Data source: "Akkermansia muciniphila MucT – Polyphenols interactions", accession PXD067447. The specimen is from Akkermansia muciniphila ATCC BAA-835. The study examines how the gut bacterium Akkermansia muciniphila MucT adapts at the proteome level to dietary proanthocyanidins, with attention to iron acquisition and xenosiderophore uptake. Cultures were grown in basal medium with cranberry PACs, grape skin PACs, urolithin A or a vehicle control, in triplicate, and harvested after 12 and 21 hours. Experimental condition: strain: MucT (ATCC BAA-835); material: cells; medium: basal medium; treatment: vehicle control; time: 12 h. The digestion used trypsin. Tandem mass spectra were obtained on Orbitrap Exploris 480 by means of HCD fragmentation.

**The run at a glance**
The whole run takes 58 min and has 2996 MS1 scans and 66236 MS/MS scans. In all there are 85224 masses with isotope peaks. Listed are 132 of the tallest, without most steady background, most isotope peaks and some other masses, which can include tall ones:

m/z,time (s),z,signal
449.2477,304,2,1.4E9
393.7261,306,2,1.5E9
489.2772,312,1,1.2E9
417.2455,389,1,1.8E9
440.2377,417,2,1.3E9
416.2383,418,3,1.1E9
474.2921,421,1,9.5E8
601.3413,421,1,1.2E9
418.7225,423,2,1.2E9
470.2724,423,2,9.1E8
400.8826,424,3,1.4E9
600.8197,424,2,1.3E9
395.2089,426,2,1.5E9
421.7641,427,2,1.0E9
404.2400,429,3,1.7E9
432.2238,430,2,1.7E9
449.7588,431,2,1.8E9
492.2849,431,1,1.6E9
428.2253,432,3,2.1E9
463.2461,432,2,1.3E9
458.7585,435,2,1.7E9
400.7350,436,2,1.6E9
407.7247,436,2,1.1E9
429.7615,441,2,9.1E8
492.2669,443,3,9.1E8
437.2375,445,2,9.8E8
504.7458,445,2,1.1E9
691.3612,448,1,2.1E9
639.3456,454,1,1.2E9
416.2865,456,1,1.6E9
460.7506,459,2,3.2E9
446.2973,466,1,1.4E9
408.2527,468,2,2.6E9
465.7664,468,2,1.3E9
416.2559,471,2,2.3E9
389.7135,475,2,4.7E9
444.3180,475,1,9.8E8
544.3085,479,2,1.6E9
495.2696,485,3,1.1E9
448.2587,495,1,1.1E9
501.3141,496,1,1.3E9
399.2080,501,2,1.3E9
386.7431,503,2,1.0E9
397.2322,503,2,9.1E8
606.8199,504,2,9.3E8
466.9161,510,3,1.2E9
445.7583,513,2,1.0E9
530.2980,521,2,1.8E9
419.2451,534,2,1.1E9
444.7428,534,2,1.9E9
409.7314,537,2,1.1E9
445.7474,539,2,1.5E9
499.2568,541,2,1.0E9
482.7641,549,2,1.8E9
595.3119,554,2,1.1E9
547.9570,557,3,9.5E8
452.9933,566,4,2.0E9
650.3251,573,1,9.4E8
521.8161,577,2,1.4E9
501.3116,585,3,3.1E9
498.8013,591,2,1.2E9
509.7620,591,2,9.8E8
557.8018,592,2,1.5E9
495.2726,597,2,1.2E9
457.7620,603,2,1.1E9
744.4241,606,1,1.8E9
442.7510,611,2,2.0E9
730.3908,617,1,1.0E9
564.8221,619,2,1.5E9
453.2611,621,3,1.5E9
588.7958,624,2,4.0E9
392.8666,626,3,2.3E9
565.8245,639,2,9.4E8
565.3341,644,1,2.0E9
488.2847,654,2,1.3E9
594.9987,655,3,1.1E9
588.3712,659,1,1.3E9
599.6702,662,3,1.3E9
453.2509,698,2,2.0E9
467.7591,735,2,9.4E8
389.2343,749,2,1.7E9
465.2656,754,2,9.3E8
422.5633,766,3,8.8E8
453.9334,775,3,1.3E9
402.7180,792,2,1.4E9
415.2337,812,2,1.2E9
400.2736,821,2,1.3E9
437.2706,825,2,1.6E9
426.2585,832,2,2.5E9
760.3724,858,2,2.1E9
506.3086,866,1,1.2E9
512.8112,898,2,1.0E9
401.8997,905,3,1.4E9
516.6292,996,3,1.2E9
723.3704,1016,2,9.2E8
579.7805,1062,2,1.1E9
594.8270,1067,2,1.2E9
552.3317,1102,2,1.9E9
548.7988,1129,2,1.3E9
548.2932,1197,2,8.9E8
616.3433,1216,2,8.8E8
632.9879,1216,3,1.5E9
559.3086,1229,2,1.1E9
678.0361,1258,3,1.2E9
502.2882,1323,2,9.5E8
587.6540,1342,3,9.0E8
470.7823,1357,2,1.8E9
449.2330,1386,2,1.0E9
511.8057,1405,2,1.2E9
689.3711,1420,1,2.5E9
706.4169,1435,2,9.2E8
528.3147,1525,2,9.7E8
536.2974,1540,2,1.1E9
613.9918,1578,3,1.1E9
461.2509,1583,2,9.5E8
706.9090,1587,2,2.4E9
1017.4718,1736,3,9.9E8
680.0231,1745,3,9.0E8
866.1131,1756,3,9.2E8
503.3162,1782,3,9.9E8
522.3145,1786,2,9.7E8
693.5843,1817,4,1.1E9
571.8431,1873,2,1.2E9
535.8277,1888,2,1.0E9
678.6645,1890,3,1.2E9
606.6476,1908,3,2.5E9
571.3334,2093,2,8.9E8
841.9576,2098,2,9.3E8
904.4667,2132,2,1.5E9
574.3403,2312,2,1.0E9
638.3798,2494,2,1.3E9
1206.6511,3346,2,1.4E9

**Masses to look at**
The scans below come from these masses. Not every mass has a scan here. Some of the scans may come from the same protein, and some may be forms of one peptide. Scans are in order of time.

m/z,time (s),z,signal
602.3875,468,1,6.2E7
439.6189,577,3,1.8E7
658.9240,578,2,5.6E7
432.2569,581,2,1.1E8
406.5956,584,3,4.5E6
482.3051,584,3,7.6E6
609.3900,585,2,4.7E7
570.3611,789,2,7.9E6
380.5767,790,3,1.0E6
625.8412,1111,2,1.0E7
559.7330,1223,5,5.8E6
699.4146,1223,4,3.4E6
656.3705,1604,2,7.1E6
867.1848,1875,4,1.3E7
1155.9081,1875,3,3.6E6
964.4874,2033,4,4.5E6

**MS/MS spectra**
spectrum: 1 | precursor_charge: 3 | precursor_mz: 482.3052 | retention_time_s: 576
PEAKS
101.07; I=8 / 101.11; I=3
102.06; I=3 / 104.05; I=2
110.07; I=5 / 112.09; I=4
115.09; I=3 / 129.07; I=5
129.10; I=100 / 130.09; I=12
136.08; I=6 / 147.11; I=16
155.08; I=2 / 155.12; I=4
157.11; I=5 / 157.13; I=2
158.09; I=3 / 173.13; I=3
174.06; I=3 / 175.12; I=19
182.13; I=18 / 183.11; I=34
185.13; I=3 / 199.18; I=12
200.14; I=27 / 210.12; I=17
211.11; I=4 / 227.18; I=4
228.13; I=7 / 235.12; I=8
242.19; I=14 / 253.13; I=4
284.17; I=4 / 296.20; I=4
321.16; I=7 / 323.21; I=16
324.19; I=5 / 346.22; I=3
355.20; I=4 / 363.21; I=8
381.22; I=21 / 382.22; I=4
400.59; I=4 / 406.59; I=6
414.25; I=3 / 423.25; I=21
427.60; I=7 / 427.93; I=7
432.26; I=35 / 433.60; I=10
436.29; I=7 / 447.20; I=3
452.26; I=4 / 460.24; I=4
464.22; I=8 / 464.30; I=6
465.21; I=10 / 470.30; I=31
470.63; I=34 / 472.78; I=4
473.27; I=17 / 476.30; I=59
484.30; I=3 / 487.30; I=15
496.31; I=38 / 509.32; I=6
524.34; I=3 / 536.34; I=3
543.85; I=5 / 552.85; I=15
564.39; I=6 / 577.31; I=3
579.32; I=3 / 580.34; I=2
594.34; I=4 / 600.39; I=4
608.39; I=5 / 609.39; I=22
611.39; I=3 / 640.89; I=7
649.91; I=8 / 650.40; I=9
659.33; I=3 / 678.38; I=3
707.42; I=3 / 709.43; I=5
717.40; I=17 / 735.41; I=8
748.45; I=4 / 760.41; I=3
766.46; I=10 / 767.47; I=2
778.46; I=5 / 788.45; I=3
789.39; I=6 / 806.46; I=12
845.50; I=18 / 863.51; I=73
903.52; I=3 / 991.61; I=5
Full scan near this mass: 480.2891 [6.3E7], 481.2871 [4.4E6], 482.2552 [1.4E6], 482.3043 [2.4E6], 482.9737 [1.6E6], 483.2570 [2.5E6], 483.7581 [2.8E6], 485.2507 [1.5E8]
First choice: QVIIKPGTVKPHK
Confidence in the match: 99%
From: Elongation factor Tu (tuf, B2UQY9)
Identified fragments:
147.11,y1
284.17,y2
381.22,y3
509.32,y4
608.39,y5
709.43,y6
766.46,y7
863.51,y8
432.26,y8^2
991.61,y9
496.31,y9^2
552.85,y10^2
609.39,y11^2
406.59,y11^3
228.13,b2
649.91,b12^2
129.10,y1-H2O
130.09,y1-NH3
363.21,y3-H2O
346.22,y6-H2O^2
748.45,y7-H2O
845.50,y8-H2O
423.25,y8-H2O^2
487.30,y9-H2O^2
543.85,y10-H2O^2
600.39,y11-H2O^2
210.12,b2-H2O
211.11,b2-NH3
323.21,b3-H2O
324.19,b3-NH3
436.29,b4-H2O
564.39,b5-H2O
640.89,b12-H2O^2
101.07,a1
200.14,a2
476.30,parent-H2O^3
155.08,PG internal
199.18,II-CO internal
227.18,II internal
235.12,PH internal
242.19,IK internal
355.20,PGTV internal
101.11,immonium K
110.07,immonium H

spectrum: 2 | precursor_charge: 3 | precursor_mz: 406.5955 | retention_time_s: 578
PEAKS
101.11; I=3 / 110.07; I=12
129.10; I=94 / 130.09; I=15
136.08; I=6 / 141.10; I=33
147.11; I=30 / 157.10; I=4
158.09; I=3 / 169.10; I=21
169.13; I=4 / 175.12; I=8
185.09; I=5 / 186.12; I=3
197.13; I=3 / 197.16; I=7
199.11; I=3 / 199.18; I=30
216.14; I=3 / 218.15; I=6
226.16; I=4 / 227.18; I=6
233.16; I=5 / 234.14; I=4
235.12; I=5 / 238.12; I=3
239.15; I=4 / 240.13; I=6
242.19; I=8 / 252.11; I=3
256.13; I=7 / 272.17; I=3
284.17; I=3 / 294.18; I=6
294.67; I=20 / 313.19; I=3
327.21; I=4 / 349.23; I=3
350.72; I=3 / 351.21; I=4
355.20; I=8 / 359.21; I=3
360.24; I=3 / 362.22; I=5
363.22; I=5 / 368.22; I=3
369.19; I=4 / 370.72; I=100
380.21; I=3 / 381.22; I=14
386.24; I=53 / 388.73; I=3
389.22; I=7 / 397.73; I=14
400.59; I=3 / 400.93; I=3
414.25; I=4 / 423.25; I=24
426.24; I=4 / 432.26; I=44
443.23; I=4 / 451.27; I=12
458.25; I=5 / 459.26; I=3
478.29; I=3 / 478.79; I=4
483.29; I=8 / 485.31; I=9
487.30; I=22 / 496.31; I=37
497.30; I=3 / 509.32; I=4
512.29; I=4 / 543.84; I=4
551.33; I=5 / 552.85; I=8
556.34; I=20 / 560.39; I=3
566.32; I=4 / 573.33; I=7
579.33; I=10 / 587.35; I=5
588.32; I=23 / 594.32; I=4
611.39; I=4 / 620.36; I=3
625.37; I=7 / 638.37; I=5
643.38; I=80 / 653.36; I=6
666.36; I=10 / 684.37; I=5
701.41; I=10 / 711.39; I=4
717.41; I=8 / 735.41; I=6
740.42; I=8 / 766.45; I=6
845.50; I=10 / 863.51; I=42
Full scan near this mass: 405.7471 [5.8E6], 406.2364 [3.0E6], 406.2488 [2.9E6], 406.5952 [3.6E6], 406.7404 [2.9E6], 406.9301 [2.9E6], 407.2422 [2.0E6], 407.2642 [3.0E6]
Relative to scan 1, the neutral mass is about 227.13 Da lighter. The two peak together, so the shorter may have broken off the longer in the ion source. Shared peaks include scan 1's y2, y3, y4, y7, y8, y8^2, y9^2 and y10^2.
First choice: IIKPGTVKPHK
Confidence in the match: 99%
From: Elongation factor Tu (tuf, B2UQY9)
Identified fragments:
147.11,y1
284.17,y2
381.22,y3
509.32,y4
766.45,y7
863.51,y8
432.26,y8^2
496.31,y9^2
552.85,y10^2
227.18,b2
129.10,y1-H2O
130.09,y1-NH3
363.22,y3-H2O
845.50,y8-H2O
423.25,y8-H2O^2
487.30,y9-H2O^2
543.84,y10-H2O^2
169.13,b3-H2O^2
218.15,b4-NH3^2
199.18,a2
400.59,parent-H2O^3
238.12,PGT-H2O internal
256.13,PGT internal
355.20,PGTV internal
386.24,GTVK internal
483.29,PGTVK internal
101.11,immonium K
110.07,immonium H
400.93,parent-H2O^3 isotope

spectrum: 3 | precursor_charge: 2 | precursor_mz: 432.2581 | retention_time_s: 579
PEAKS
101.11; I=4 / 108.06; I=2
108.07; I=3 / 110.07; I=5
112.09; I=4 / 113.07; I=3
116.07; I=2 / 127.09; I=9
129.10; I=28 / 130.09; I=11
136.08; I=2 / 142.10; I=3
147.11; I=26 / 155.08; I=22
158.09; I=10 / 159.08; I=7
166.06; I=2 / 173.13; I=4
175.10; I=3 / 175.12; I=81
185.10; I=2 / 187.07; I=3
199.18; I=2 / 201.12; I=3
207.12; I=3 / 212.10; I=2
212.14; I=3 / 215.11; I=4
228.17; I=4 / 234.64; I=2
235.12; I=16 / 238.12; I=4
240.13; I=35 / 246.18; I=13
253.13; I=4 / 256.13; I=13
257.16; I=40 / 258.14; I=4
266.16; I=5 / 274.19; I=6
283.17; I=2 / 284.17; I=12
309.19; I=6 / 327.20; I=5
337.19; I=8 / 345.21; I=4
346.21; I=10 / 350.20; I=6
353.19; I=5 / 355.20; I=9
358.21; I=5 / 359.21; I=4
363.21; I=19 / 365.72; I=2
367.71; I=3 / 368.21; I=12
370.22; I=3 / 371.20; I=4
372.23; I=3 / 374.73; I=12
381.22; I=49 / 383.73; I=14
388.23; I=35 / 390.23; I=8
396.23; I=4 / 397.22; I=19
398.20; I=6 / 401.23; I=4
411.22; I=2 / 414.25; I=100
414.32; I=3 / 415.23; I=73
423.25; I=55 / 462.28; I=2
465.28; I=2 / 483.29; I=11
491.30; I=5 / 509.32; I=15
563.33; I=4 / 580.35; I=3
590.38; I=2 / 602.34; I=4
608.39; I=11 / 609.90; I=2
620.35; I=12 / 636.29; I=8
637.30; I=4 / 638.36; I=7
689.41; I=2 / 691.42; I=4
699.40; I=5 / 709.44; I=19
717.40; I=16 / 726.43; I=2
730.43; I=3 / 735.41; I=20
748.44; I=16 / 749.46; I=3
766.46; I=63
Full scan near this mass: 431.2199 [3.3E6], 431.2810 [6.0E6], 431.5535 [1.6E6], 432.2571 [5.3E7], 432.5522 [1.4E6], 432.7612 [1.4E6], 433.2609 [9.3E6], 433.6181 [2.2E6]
Relative to scan 2, the neutral mass is about 354.26 Da lighter. Shared peaks include that scan's y1, y2, y3, y4 and y7.
First choice: PGTVKPHK
Confidence in the match: 99%
From: Elongation factor Tu (tuf, B2UQY9)
Identified fragments:
147.11,y1
284.17,y2
381.22,y3
509.32,y4
608.39,y5
709.44,y6
766.46,y7
383.73,y7^2
155.08,b2
256.13,b3
355.20,b4
483.29,b5
580.35,b6
717.40,b7
359.21,b7^2
129.10,y1-H2O
130.09,y1-NH3
266.16,y2-H2O
363.21,y3-H2O
491.30,y4-H2O
691.42,y6-H2O
346.21,y6-H2O^2
748.44,y7-H2O
374.73,y7-H2O^2
238.12,b3-H2O
337.19,b4-H2O
465.28,b5-H2O
699.40,b7-H2O
350.20,b7-H2O^2
127.09,a2
327.20,a4
689.41,a7
423.25,parent-H2O^2
240.13,GTV-H2O internal
258.14,GTV internal
462.28,VKPH internal
101.11,immonium K
110.07,immonium H

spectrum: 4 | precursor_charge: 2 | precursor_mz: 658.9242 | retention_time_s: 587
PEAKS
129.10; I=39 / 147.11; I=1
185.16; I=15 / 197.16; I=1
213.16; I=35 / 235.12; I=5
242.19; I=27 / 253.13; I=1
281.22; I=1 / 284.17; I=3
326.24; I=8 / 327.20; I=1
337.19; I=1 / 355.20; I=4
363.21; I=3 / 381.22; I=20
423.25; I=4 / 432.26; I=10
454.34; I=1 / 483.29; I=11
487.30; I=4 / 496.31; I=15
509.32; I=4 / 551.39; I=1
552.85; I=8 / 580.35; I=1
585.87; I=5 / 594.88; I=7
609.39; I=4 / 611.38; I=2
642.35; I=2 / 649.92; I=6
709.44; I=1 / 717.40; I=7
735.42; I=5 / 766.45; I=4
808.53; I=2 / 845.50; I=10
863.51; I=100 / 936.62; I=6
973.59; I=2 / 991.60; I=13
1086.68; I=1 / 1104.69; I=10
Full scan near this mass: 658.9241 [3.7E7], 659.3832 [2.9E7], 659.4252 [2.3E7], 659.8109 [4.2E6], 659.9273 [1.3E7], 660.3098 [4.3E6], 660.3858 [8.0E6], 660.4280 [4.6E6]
Compared with scan 2, the neutral mass is about 99.07 Da heavier. Recurring here: scan 2's y2, y3, y4, y7, y8, y8^2, y9^2 and y10^2. Moved by the same mass: scan 2's b2 to 326.24 (b3 here).
First choice: VIIKPGTVKPHK
Confidence in the match: 99%
From: Elongation factor Tu (tuf, B2UQY9)
Identified fragments:
147.11,y1
284.17,y2
381.22,y3
509.32,y4
766.45,y7
863.51,y8
432.26,y8^2
991.60,y9
496.31,y9^2
1104.69,y10
552.85,y10^2
609.39,y11^2
213.16,b2
326.24,b3
454.34,b4
551.39,b5
808.53,b8
936.62,b9
585.87,b11^2
129.10,y1-H2O
363.21,y3-H2O
845.50,y8-H2O
423.25,y8-H2O^2
973.59,y9-H2O
487.30,y9-H2O^2
1086.68,y10-H2O
185.16,a2
649.92,parent-H2O^2
235.12,PH internal
242.19,IK internal
355.20,PGTV internal
483.29,PGTVK internal
580.35,PGTVKP internal

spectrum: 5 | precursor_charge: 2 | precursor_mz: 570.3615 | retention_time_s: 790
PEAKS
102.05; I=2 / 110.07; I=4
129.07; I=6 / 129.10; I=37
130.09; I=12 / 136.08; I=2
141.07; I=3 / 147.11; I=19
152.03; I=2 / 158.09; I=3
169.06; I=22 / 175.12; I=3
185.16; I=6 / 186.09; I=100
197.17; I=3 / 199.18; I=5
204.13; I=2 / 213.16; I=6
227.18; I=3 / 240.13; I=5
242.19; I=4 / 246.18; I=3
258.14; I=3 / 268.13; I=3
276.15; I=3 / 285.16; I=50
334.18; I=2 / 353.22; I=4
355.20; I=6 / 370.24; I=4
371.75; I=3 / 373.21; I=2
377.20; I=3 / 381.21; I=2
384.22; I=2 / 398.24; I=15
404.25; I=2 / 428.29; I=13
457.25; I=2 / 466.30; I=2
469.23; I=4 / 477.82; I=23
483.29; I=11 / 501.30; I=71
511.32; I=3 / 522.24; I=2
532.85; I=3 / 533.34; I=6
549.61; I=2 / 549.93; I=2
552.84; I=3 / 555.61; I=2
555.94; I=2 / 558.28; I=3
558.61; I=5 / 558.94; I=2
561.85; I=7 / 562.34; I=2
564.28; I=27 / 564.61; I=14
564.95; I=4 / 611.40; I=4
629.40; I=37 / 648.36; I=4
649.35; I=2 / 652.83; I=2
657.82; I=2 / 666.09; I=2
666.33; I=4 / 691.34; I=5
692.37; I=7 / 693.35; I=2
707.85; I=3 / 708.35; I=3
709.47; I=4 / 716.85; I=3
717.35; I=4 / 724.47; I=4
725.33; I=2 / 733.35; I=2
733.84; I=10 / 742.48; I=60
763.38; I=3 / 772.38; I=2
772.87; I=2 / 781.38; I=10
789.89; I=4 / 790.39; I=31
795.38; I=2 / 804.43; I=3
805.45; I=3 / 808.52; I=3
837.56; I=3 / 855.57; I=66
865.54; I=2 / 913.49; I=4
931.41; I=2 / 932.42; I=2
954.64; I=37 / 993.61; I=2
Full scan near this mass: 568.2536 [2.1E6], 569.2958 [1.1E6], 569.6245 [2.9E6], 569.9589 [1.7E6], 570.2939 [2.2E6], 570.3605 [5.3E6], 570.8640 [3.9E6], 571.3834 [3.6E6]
First choice: GQVIIKPGTVK
Confidence in the match: 99%
From: Elongation factor Tu (tuf, B2UQY9)
Identified fragments:
147.11,y1
246.18,y2
404.25,y4
501.30,y5
629.40,y6
742.48,y7
371.75,y7^2
855.57,y8
428.29,y8^2
954.64,y9
477.82,y9^2
186.09,b2
285.16,b3
398.24,b4
993.61,b10
129.10,y1-H2O
130.09,y1-NH3
483.29,y5-H2O
724.47,y7-H2O
837.56,y8-H2O
532.85,y10-H2O^2
533.34,y10-NH3^2
169.06,b2-NH3
268.13,b3-NH3
381.21,b4-NH3
158.09,a2
370.24,a4
561.85,parent-NH3^2
185.16,VI-CO internal
199.18,II-CO internal
213.16,VI internal
227.18,II internal
240.13,GTV-H2O internal
242.19,IK internal
258.14,GTV internal
355.20,PGTV internal
384.22,KPGT internal

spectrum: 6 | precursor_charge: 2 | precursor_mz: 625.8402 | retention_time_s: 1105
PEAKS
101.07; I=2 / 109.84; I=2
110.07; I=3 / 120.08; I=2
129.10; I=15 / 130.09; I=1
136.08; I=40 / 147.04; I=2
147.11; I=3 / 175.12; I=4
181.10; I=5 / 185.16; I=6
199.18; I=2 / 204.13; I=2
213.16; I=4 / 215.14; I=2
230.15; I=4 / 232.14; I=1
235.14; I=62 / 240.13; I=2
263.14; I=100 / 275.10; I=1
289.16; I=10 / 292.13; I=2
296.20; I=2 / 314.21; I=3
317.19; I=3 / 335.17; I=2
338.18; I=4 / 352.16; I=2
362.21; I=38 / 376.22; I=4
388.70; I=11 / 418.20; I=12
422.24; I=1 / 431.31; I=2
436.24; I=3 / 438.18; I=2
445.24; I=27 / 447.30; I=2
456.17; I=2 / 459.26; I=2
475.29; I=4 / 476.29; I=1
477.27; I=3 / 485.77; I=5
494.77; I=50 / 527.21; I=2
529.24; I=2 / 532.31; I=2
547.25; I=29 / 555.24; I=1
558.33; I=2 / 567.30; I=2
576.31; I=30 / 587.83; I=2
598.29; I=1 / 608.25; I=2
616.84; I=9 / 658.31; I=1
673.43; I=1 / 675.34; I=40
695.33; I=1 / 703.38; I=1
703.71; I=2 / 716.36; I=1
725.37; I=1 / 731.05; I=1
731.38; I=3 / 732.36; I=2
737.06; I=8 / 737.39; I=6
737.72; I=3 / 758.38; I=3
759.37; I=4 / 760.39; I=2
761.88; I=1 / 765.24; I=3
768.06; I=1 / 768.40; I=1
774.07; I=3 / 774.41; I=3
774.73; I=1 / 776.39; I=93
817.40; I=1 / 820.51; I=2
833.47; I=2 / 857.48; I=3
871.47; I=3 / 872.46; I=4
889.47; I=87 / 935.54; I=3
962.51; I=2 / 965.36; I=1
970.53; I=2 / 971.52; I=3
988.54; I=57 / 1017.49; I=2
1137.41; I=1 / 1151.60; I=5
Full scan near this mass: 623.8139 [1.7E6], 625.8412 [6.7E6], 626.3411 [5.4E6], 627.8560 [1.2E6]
First choice: VYVLTKEEGGR
Confidence in the match: 99%
From: Elongation factor Tu (tuf, B2UQY9)
Identified fragments:
175.12,y1
232.14,y2
289.16,y3
418.20,y4
547.25,y5
675.34,y6
338.18,y6^2
776.39,y7
388.70,y7^2
889.47,y8
445.24,y8^2
988.54,y9
494.77,y9^2
1151.60,y10
576.31,y10^2
263.14,b2
362.21,b3
475.29,b4
833.47,b7
962.51,b8
529.24,y5-H2O
658.31,y6-NH3
758.38,y7-H2O
759.37,y7-NH3
871.47,y8-H2O
436.24,y8-H2O^2
970.53,y9-H2O
971.52,y9-NH3
485.77,y9-H2O^2
567.30,y10-H2O^2
558.33,b5-H2O
235.14,a2
447.30,a4
616.84,parent-H2O^2
185.16,VL-CO internal
213.16,VL internal
215.14,LT internal
230.15,TK internal
296.20,VLT-H2O internal
314.21,VLT internal
376.22,YVL internal
477.27,YVLT internal
136.08,immonium Y

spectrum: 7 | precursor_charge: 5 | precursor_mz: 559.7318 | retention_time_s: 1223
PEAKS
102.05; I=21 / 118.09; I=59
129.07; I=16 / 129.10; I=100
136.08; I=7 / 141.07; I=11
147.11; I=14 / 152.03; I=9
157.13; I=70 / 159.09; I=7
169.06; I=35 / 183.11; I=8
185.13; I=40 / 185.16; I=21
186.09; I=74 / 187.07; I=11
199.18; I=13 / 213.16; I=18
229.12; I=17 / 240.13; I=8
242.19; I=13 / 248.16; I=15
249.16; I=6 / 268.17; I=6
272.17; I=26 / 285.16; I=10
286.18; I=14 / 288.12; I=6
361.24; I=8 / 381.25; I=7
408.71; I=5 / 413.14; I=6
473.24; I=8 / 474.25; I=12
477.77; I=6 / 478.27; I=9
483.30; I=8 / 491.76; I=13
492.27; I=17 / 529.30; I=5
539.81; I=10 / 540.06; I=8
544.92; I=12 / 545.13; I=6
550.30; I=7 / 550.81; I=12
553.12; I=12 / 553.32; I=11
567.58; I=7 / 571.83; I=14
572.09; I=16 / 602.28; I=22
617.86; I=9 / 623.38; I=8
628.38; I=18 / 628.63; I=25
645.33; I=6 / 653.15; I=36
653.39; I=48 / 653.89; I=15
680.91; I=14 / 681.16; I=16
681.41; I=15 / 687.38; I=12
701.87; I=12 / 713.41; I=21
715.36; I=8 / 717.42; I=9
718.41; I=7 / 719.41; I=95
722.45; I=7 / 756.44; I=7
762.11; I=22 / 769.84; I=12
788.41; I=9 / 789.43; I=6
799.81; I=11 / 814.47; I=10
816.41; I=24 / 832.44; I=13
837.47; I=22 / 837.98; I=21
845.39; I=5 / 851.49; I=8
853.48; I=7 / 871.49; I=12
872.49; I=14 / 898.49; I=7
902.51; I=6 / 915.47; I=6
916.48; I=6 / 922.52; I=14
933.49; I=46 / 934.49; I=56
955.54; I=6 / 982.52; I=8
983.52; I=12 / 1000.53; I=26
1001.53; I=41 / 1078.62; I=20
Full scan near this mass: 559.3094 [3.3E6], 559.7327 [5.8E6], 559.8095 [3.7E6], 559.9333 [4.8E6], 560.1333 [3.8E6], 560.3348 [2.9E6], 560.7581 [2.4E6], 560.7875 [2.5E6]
Relative to scan 5, the neutral mass is about 1654.91 Da heavier. Shared peaks include scan 5's b2, b3 and y1.
First choice: GQVIIKPGTVKPHKNFKAEVYVLTK
Confidence in the match: 99%
From: Elongation factor Tu (tuf, B2UQY9)
Identified fragments:
147.11,y1
248.16,y2
361.24,y3
623.38,y5
722.45,y6
851.49,y7
922.52,y8
837.47,y14^2
1078.62,y19^2
719.41,y19^3
762.11,y20^3
799.81,y21^3
186.09,b2
285.16,b3
129.10,y1-H2O
169.06,b2-NH3
483.30,PGTVK internal
102.05,immonium E
136.08,immonium Y
Probable second peptide in the scan: ALTIKGETGEV [z=2] - y1 118.09, b2 185.13, b3 286.18, b8 814.47, y8 832.44, b9 871.49, y9 933.49, b10 1000.53

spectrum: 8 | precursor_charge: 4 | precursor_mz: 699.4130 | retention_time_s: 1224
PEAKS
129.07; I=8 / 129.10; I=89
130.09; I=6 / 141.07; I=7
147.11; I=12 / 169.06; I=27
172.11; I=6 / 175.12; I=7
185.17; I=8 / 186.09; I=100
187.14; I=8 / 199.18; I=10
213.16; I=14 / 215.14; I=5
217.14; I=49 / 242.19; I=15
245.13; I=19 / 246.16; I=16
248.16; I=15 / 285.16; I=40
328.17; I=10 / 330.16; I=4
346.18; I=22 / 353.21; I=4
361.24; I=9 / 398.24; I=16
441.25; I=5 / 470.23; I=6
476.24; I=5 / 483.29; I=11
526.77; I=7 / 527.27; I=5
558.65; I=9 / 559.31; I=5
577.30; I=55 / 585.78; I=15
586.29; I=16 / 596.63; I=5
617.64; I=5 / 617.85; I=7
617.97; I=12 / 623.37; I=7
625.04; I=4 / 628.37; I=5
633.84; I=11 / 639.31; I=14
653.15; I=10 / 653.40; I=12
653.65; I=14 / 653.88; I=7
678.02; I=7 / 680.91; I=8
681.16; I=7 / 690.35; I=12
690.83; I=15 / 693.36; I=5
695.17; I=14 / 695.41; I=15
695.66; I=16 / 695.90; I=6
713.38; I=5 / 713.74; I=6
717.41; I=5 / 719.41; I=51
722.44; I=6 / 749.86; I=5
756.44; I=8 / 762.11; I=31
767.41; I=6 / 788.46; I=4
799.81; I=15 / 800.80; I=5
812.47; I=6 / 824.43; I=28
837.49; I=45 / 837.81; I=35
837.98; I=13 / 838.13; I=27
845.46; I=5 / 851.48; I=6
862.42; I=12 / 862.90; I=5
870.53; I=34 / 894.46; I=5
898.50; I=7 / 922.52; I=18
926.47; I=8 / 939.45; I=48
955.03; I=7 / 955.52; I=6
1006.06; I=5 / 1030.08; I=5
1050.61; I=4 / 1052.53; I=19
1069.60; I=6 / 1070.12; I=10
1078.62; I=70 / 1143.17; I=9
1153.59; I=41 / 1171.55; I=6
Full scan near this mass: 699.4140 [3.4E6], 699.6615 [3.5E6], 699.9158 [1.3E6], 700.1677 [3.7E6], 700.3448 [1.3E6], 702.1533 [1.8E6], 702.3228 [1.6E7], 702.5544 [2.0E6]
The same neutral mass as scan 7, at another charge and at about the same time. The peaks in common include scan 7's y5, y6, y7, y8, y19^2, y19^3, y20^3 and y21^3.
First choice: GQVIIKPGTVKPHKNFKAEVYVLTK
Confidence in the match: 99%
From: Elongation factor Tu (tuf, B2UQY9)
Identified fragments:
147.11,y1
248.16,y2
361.24,y3
623.37,y5
722.44,y6
851.48,y7
922.52,y8
1050.61,y9
558.65,y14^3
1030.08,y18^2
1078.62,y19^2
719.41,y19^3
762.11,y20^3
799.81,y21^3
837.49,y22^3
870.53,y23^3
186.09,b2
285.16,b3
398.24,b4
625.04,b17^3
129.10,y1-H2O
130.09,y1-NH3
353.21,y6-NH3^2
1069.60,y19-H2O^2
1070.12,y19-NH3^2
169.06,b2-NH3
695.17,parent-NH3^4
483.29,PGTVK internal
695.41,parent-NH3^4 isotope
Probable second peptide in the scan: MITIDGKYTEAR [z=2] - y1 175.12, b2 245.13, y2 246.16, b3 346.18, y4 476.24, y5 639.31, y7 824.43, y8 939.45, y9 1052.53, y10 1153.59

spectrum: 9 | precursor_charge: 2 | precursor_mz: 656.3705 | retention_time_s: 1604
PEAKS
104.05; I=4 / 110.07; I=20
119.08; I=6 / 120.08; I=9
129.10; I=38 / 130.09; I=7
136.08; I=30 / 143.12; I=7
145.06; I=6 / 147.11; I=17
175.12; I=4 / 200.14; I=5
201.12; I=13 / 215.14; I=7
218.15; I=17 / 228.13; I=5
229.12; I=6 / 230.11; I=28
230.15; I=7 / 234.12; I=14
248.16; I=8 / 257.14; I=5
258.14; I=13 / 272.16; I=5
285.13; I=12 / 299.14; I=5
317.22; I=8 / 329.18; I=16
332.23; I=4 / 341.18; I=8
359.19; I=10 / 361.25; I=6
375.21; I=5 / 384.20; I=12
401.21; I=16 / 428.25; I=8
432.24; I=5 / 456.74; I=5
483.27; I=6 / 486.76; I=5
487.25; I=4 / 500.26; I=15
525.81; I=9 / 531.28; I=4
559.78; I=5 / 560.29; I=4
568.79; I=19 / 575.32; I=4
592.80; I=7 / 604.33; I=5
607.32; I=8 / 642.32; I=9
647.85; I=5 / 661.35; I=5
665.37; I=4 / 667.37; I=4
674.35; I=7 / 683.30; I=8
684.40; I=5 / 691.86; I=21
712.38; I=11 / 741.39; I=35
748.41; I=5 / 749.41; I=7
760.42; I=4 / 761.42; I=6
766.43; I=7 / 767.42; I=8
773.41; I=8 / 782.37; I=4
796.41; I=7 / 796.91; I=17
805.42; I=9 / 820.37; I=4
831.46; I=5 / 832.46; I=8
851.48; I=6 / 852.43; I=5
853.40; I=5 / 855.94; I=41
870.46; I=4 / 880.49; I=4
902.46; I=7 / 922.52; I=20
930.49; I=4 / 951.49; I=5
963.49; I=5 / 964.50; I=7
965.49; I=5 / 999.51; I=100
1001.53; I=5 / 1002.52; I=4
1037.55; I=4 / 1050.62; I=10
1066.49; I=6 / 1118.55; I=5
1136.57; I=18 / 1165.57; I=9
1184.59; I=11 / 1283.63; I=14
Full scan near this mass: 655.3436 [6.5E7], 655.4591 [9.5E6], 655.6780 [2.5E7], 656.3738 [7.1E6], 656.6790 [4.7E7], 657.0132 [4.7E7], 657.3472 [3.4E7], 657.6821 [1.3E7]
Compared with scan 7, this peptide measures about 1482.90 Da lighter. The peaks in common include scan 7's y1, y2, y3, y7 and y8.
First choice: NFKAEVYVLTK
Confidence in the match: 99%
From: Elongation factor Tu (tuf, B2UQY9)
Identified fragments:
147.11,y1
248.16,y2
361.25,y3
851.48,y7
922.52,y8
1050.62,y9
525.81,y9^2
852.43,b7
951.49,b8
129.10,y1-H2O
130.09,y1-NH3
230.15,y2-H2O
234.12,a2
647.85,parent-NH3^2
120.08,immonium F
136.08,immonium Y
Probable second peptide in the scan: SGITQVVFHPEVNQDVAK [z=3] - b2 145.06, y2 218.15, b3 258.14, y3 317.22, b4 359.19, y4 432.24, b5 487.25, y6 674.35, y7 773.41, b8 832.46, y8 902.46, y9 999.51, y10 1136.57, y11 1283.63

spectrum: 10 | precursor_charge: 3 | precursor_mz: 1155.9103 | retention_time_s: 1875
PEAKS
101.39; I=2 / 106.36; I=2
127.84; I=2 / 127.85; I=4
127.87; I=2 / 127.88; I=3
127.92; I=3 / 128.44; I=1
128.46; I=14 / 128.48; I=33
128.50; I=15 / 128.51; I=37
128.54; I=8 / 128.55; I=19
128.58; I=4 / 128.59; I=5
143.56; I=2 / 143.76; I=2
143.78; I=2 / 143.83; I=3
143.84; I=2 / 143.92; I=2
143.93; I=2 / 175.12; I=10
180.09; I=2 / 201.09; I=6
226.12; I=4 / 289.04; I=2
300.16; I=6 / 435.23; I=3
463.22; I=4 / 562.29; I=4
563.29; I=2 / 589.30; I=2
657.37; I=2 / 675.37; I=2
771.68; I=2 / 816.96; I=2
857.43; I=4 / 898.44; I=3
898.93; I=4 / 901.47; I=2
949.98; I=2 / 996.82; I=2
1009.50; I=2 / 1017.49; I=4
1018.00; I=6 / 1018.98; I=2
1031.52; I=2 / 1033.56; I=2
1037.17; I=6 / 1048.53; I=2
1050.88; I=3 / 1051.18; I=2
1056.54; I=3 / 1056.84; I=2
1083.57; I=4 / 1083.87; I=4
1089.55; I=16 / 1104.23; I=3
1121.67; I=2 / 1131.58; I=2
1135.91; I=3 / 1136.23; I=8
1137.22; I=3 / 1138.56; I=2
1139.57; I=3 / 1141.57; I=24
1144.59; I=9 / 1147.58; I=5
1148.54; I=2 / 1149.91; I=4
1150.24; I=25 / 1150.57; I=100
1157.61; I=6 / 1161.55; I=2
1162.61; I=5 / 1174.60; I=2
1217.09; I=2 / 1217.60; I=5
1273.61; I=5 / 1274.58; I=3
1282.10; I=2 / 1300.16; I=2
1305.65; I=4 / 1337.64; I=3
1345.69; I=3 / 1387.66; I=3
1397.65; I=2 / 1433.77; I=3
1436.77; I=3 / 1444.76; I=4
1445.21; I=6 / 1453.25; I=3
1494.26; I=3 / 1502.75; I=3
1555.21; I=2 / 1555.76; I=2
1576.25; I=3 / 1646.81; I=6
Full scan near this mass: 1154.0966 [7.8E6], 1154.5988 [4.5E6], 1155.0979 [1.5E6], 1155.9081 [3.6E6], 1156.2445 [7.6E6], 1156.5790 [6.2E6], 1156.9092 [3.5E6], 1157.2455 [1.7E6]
First choice: AEVYVLTKEEGGRHTPFFNNYRPQFYFR
Confidence in the match: 90%
From: Elongation factor Tu (tuf, B2UQY9)
Identified fragments:
175.12,y1
857.43,y6
898.44,y13^2
1017.49,y15^2
1217.09,y19^2
201.09,b2
300.16,b3
463.22,b4
562.29,b5
675.37,b6
1033.56,b9
1162.61,b10
1031.52,b18^2
1273.61,y9-NH3
1387.66,y10-NH3
657.37,b6-H2O
1144.59,b10-H2O
435.23,a4
1149.91,parent-H2O^3
1150.24,parent-NH3^3
898.93,y13^2 isotope
1018.00,y15^2 isotope
1150.57,parent-NH3^3 isotope
1217.60,y19^2 isotope

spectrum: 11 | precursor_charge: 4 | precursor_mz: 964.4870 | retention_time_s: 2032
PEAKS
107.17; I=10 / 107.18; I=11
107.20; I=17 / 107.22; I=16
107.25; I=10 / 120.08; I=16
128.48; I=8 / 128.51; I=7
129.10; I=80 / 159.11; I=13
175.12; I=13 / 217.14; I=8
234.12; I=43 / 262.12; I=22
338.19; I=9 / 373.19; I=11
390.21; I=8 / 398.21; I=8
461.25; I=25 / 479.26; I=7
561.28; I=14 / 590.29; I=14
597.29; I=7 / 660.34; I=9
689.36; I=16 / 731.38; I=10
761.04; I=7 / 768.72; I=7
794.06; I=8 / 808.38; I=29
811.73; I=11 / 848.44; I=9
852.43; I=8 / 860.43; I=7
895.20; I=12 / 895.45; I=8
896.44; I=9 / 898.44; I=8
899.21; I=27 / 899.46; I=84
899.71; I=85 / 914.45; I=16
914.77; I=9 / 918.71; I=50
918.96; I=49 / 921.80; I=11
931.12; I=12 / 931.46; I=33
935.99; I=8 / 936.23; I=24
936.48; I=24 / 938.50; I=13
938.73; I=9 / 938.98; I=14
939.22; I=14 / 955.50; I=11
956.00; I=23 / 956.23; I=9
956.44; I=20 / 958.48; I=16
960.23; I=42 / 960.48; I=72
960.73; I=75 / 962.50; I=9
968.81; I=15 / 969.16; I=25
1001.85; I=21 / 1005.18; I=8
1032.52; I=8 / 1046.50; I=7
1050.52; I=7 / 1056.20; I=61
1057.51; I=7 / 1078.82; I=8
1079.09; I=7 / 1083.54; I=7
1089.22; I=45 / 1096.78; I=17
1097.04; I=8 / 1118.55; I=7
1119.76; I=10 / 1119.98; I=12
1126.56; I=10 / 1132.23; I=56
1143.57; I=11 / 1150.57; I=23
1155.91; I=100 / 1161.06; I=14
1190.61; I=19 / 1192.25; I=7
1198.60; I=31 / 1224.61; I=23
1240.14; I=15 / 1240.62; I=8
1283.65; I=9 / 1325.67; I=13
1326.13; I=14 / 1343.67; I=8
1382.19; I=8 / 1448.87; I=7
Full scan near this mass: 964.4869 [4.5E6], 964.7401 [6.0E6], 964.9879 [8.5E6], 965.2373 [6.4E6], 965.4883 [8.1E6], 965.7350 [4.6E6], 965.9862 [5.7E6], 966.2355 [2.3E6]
Relative to scan 10, this peptide measures about 389.21 Da heavier. Shared peaks include scan 10's y1 and y13^2. Shifted by that mass: that scan's b2 to 590.29 (b5 here), b3 to 689.36 (b6 here), b4 to 852.43 (b7 here).
First choice: NFKAEVYVLTKEEGGRHTPFFNNYRPQFYFR
Confidence in the match: 90%
From: Elongation factor Tu (tuf, B2UQY9)
Identified fragments:
175.12,y1
898.44,y13^2
811.73,y19^3
931.12,y22^3
968.81,y23^3
1001.85,y24^3
1056.20,y25^3
1089.22,y26^3
1132.23,y27^3
1155.91,y28^3
1198.60,y29^3
899.21,y29^4
262.12,b2
390.21,b3
461.25,b4
590.29,b5
689.36,b6
852.43,b7
768.72,b20^3
1032.52,b26^3
373.19,b3-NH3
1143.57,b20-H2O^2
234.12,a2
960.23,parent-NH3^4
120.08,immonium F
899.46,y29^4 isotope
899.71,y29^4 2nd isotope
931.46,y22^3 isotope
960.48,parent-NH3^4 isotope
960.73,parent-NH3^4 2nd isotope

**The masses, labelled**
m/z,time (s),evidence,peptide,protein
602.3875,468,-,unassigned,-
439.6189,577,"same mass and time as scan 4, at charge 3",VIIKPGTVKPHK,tuf
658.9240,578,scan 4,VIIKPGTVKPHK,tuf
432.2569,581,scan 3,PGTVKPHK,tuf
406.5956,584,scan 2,IIKPGTVKPHK,tuf
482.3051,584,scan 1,QVIIKPGTVKPHK,tuf
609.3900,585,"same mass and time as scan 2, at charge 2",IIKPGTVKPHK,tuf
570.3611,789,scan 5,GQVIIKPGTVK,tuf
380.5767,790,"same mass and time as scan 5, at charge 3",GQVIIKPGTVK,tuf
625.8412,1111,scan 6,VYVLTKEEGGR,tuf
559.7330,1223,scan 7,GQVIIKPGTVKPHKNFKAEVYVLTK,tuf
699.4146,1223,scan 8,GQVIIKPGTVKPHKNFKAEVYVLTK,tuf
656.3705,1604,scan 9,NFKAEVYVLTK,tuf
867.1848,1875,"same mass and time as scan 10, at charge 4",AEVYVLTKEEGGRHTPFFNNYRPQFYFR,tuf
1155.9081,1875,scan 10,AEVYVLTKEEGGRHTPFFNNYRPQFYFR,tuf
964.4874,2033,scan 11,NFKAEVYVLTKEEGGRHTPFFNNYRPQFYFR,tuf

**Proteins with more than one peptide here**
- Scans 1, 2, 3, 4, 5, 6, 7, 8, 9, 10 and 11: 10 peptides of Elongation factor Tu (tuf, B2UQY9). These scans cover residues 290-334 of its 394 residues.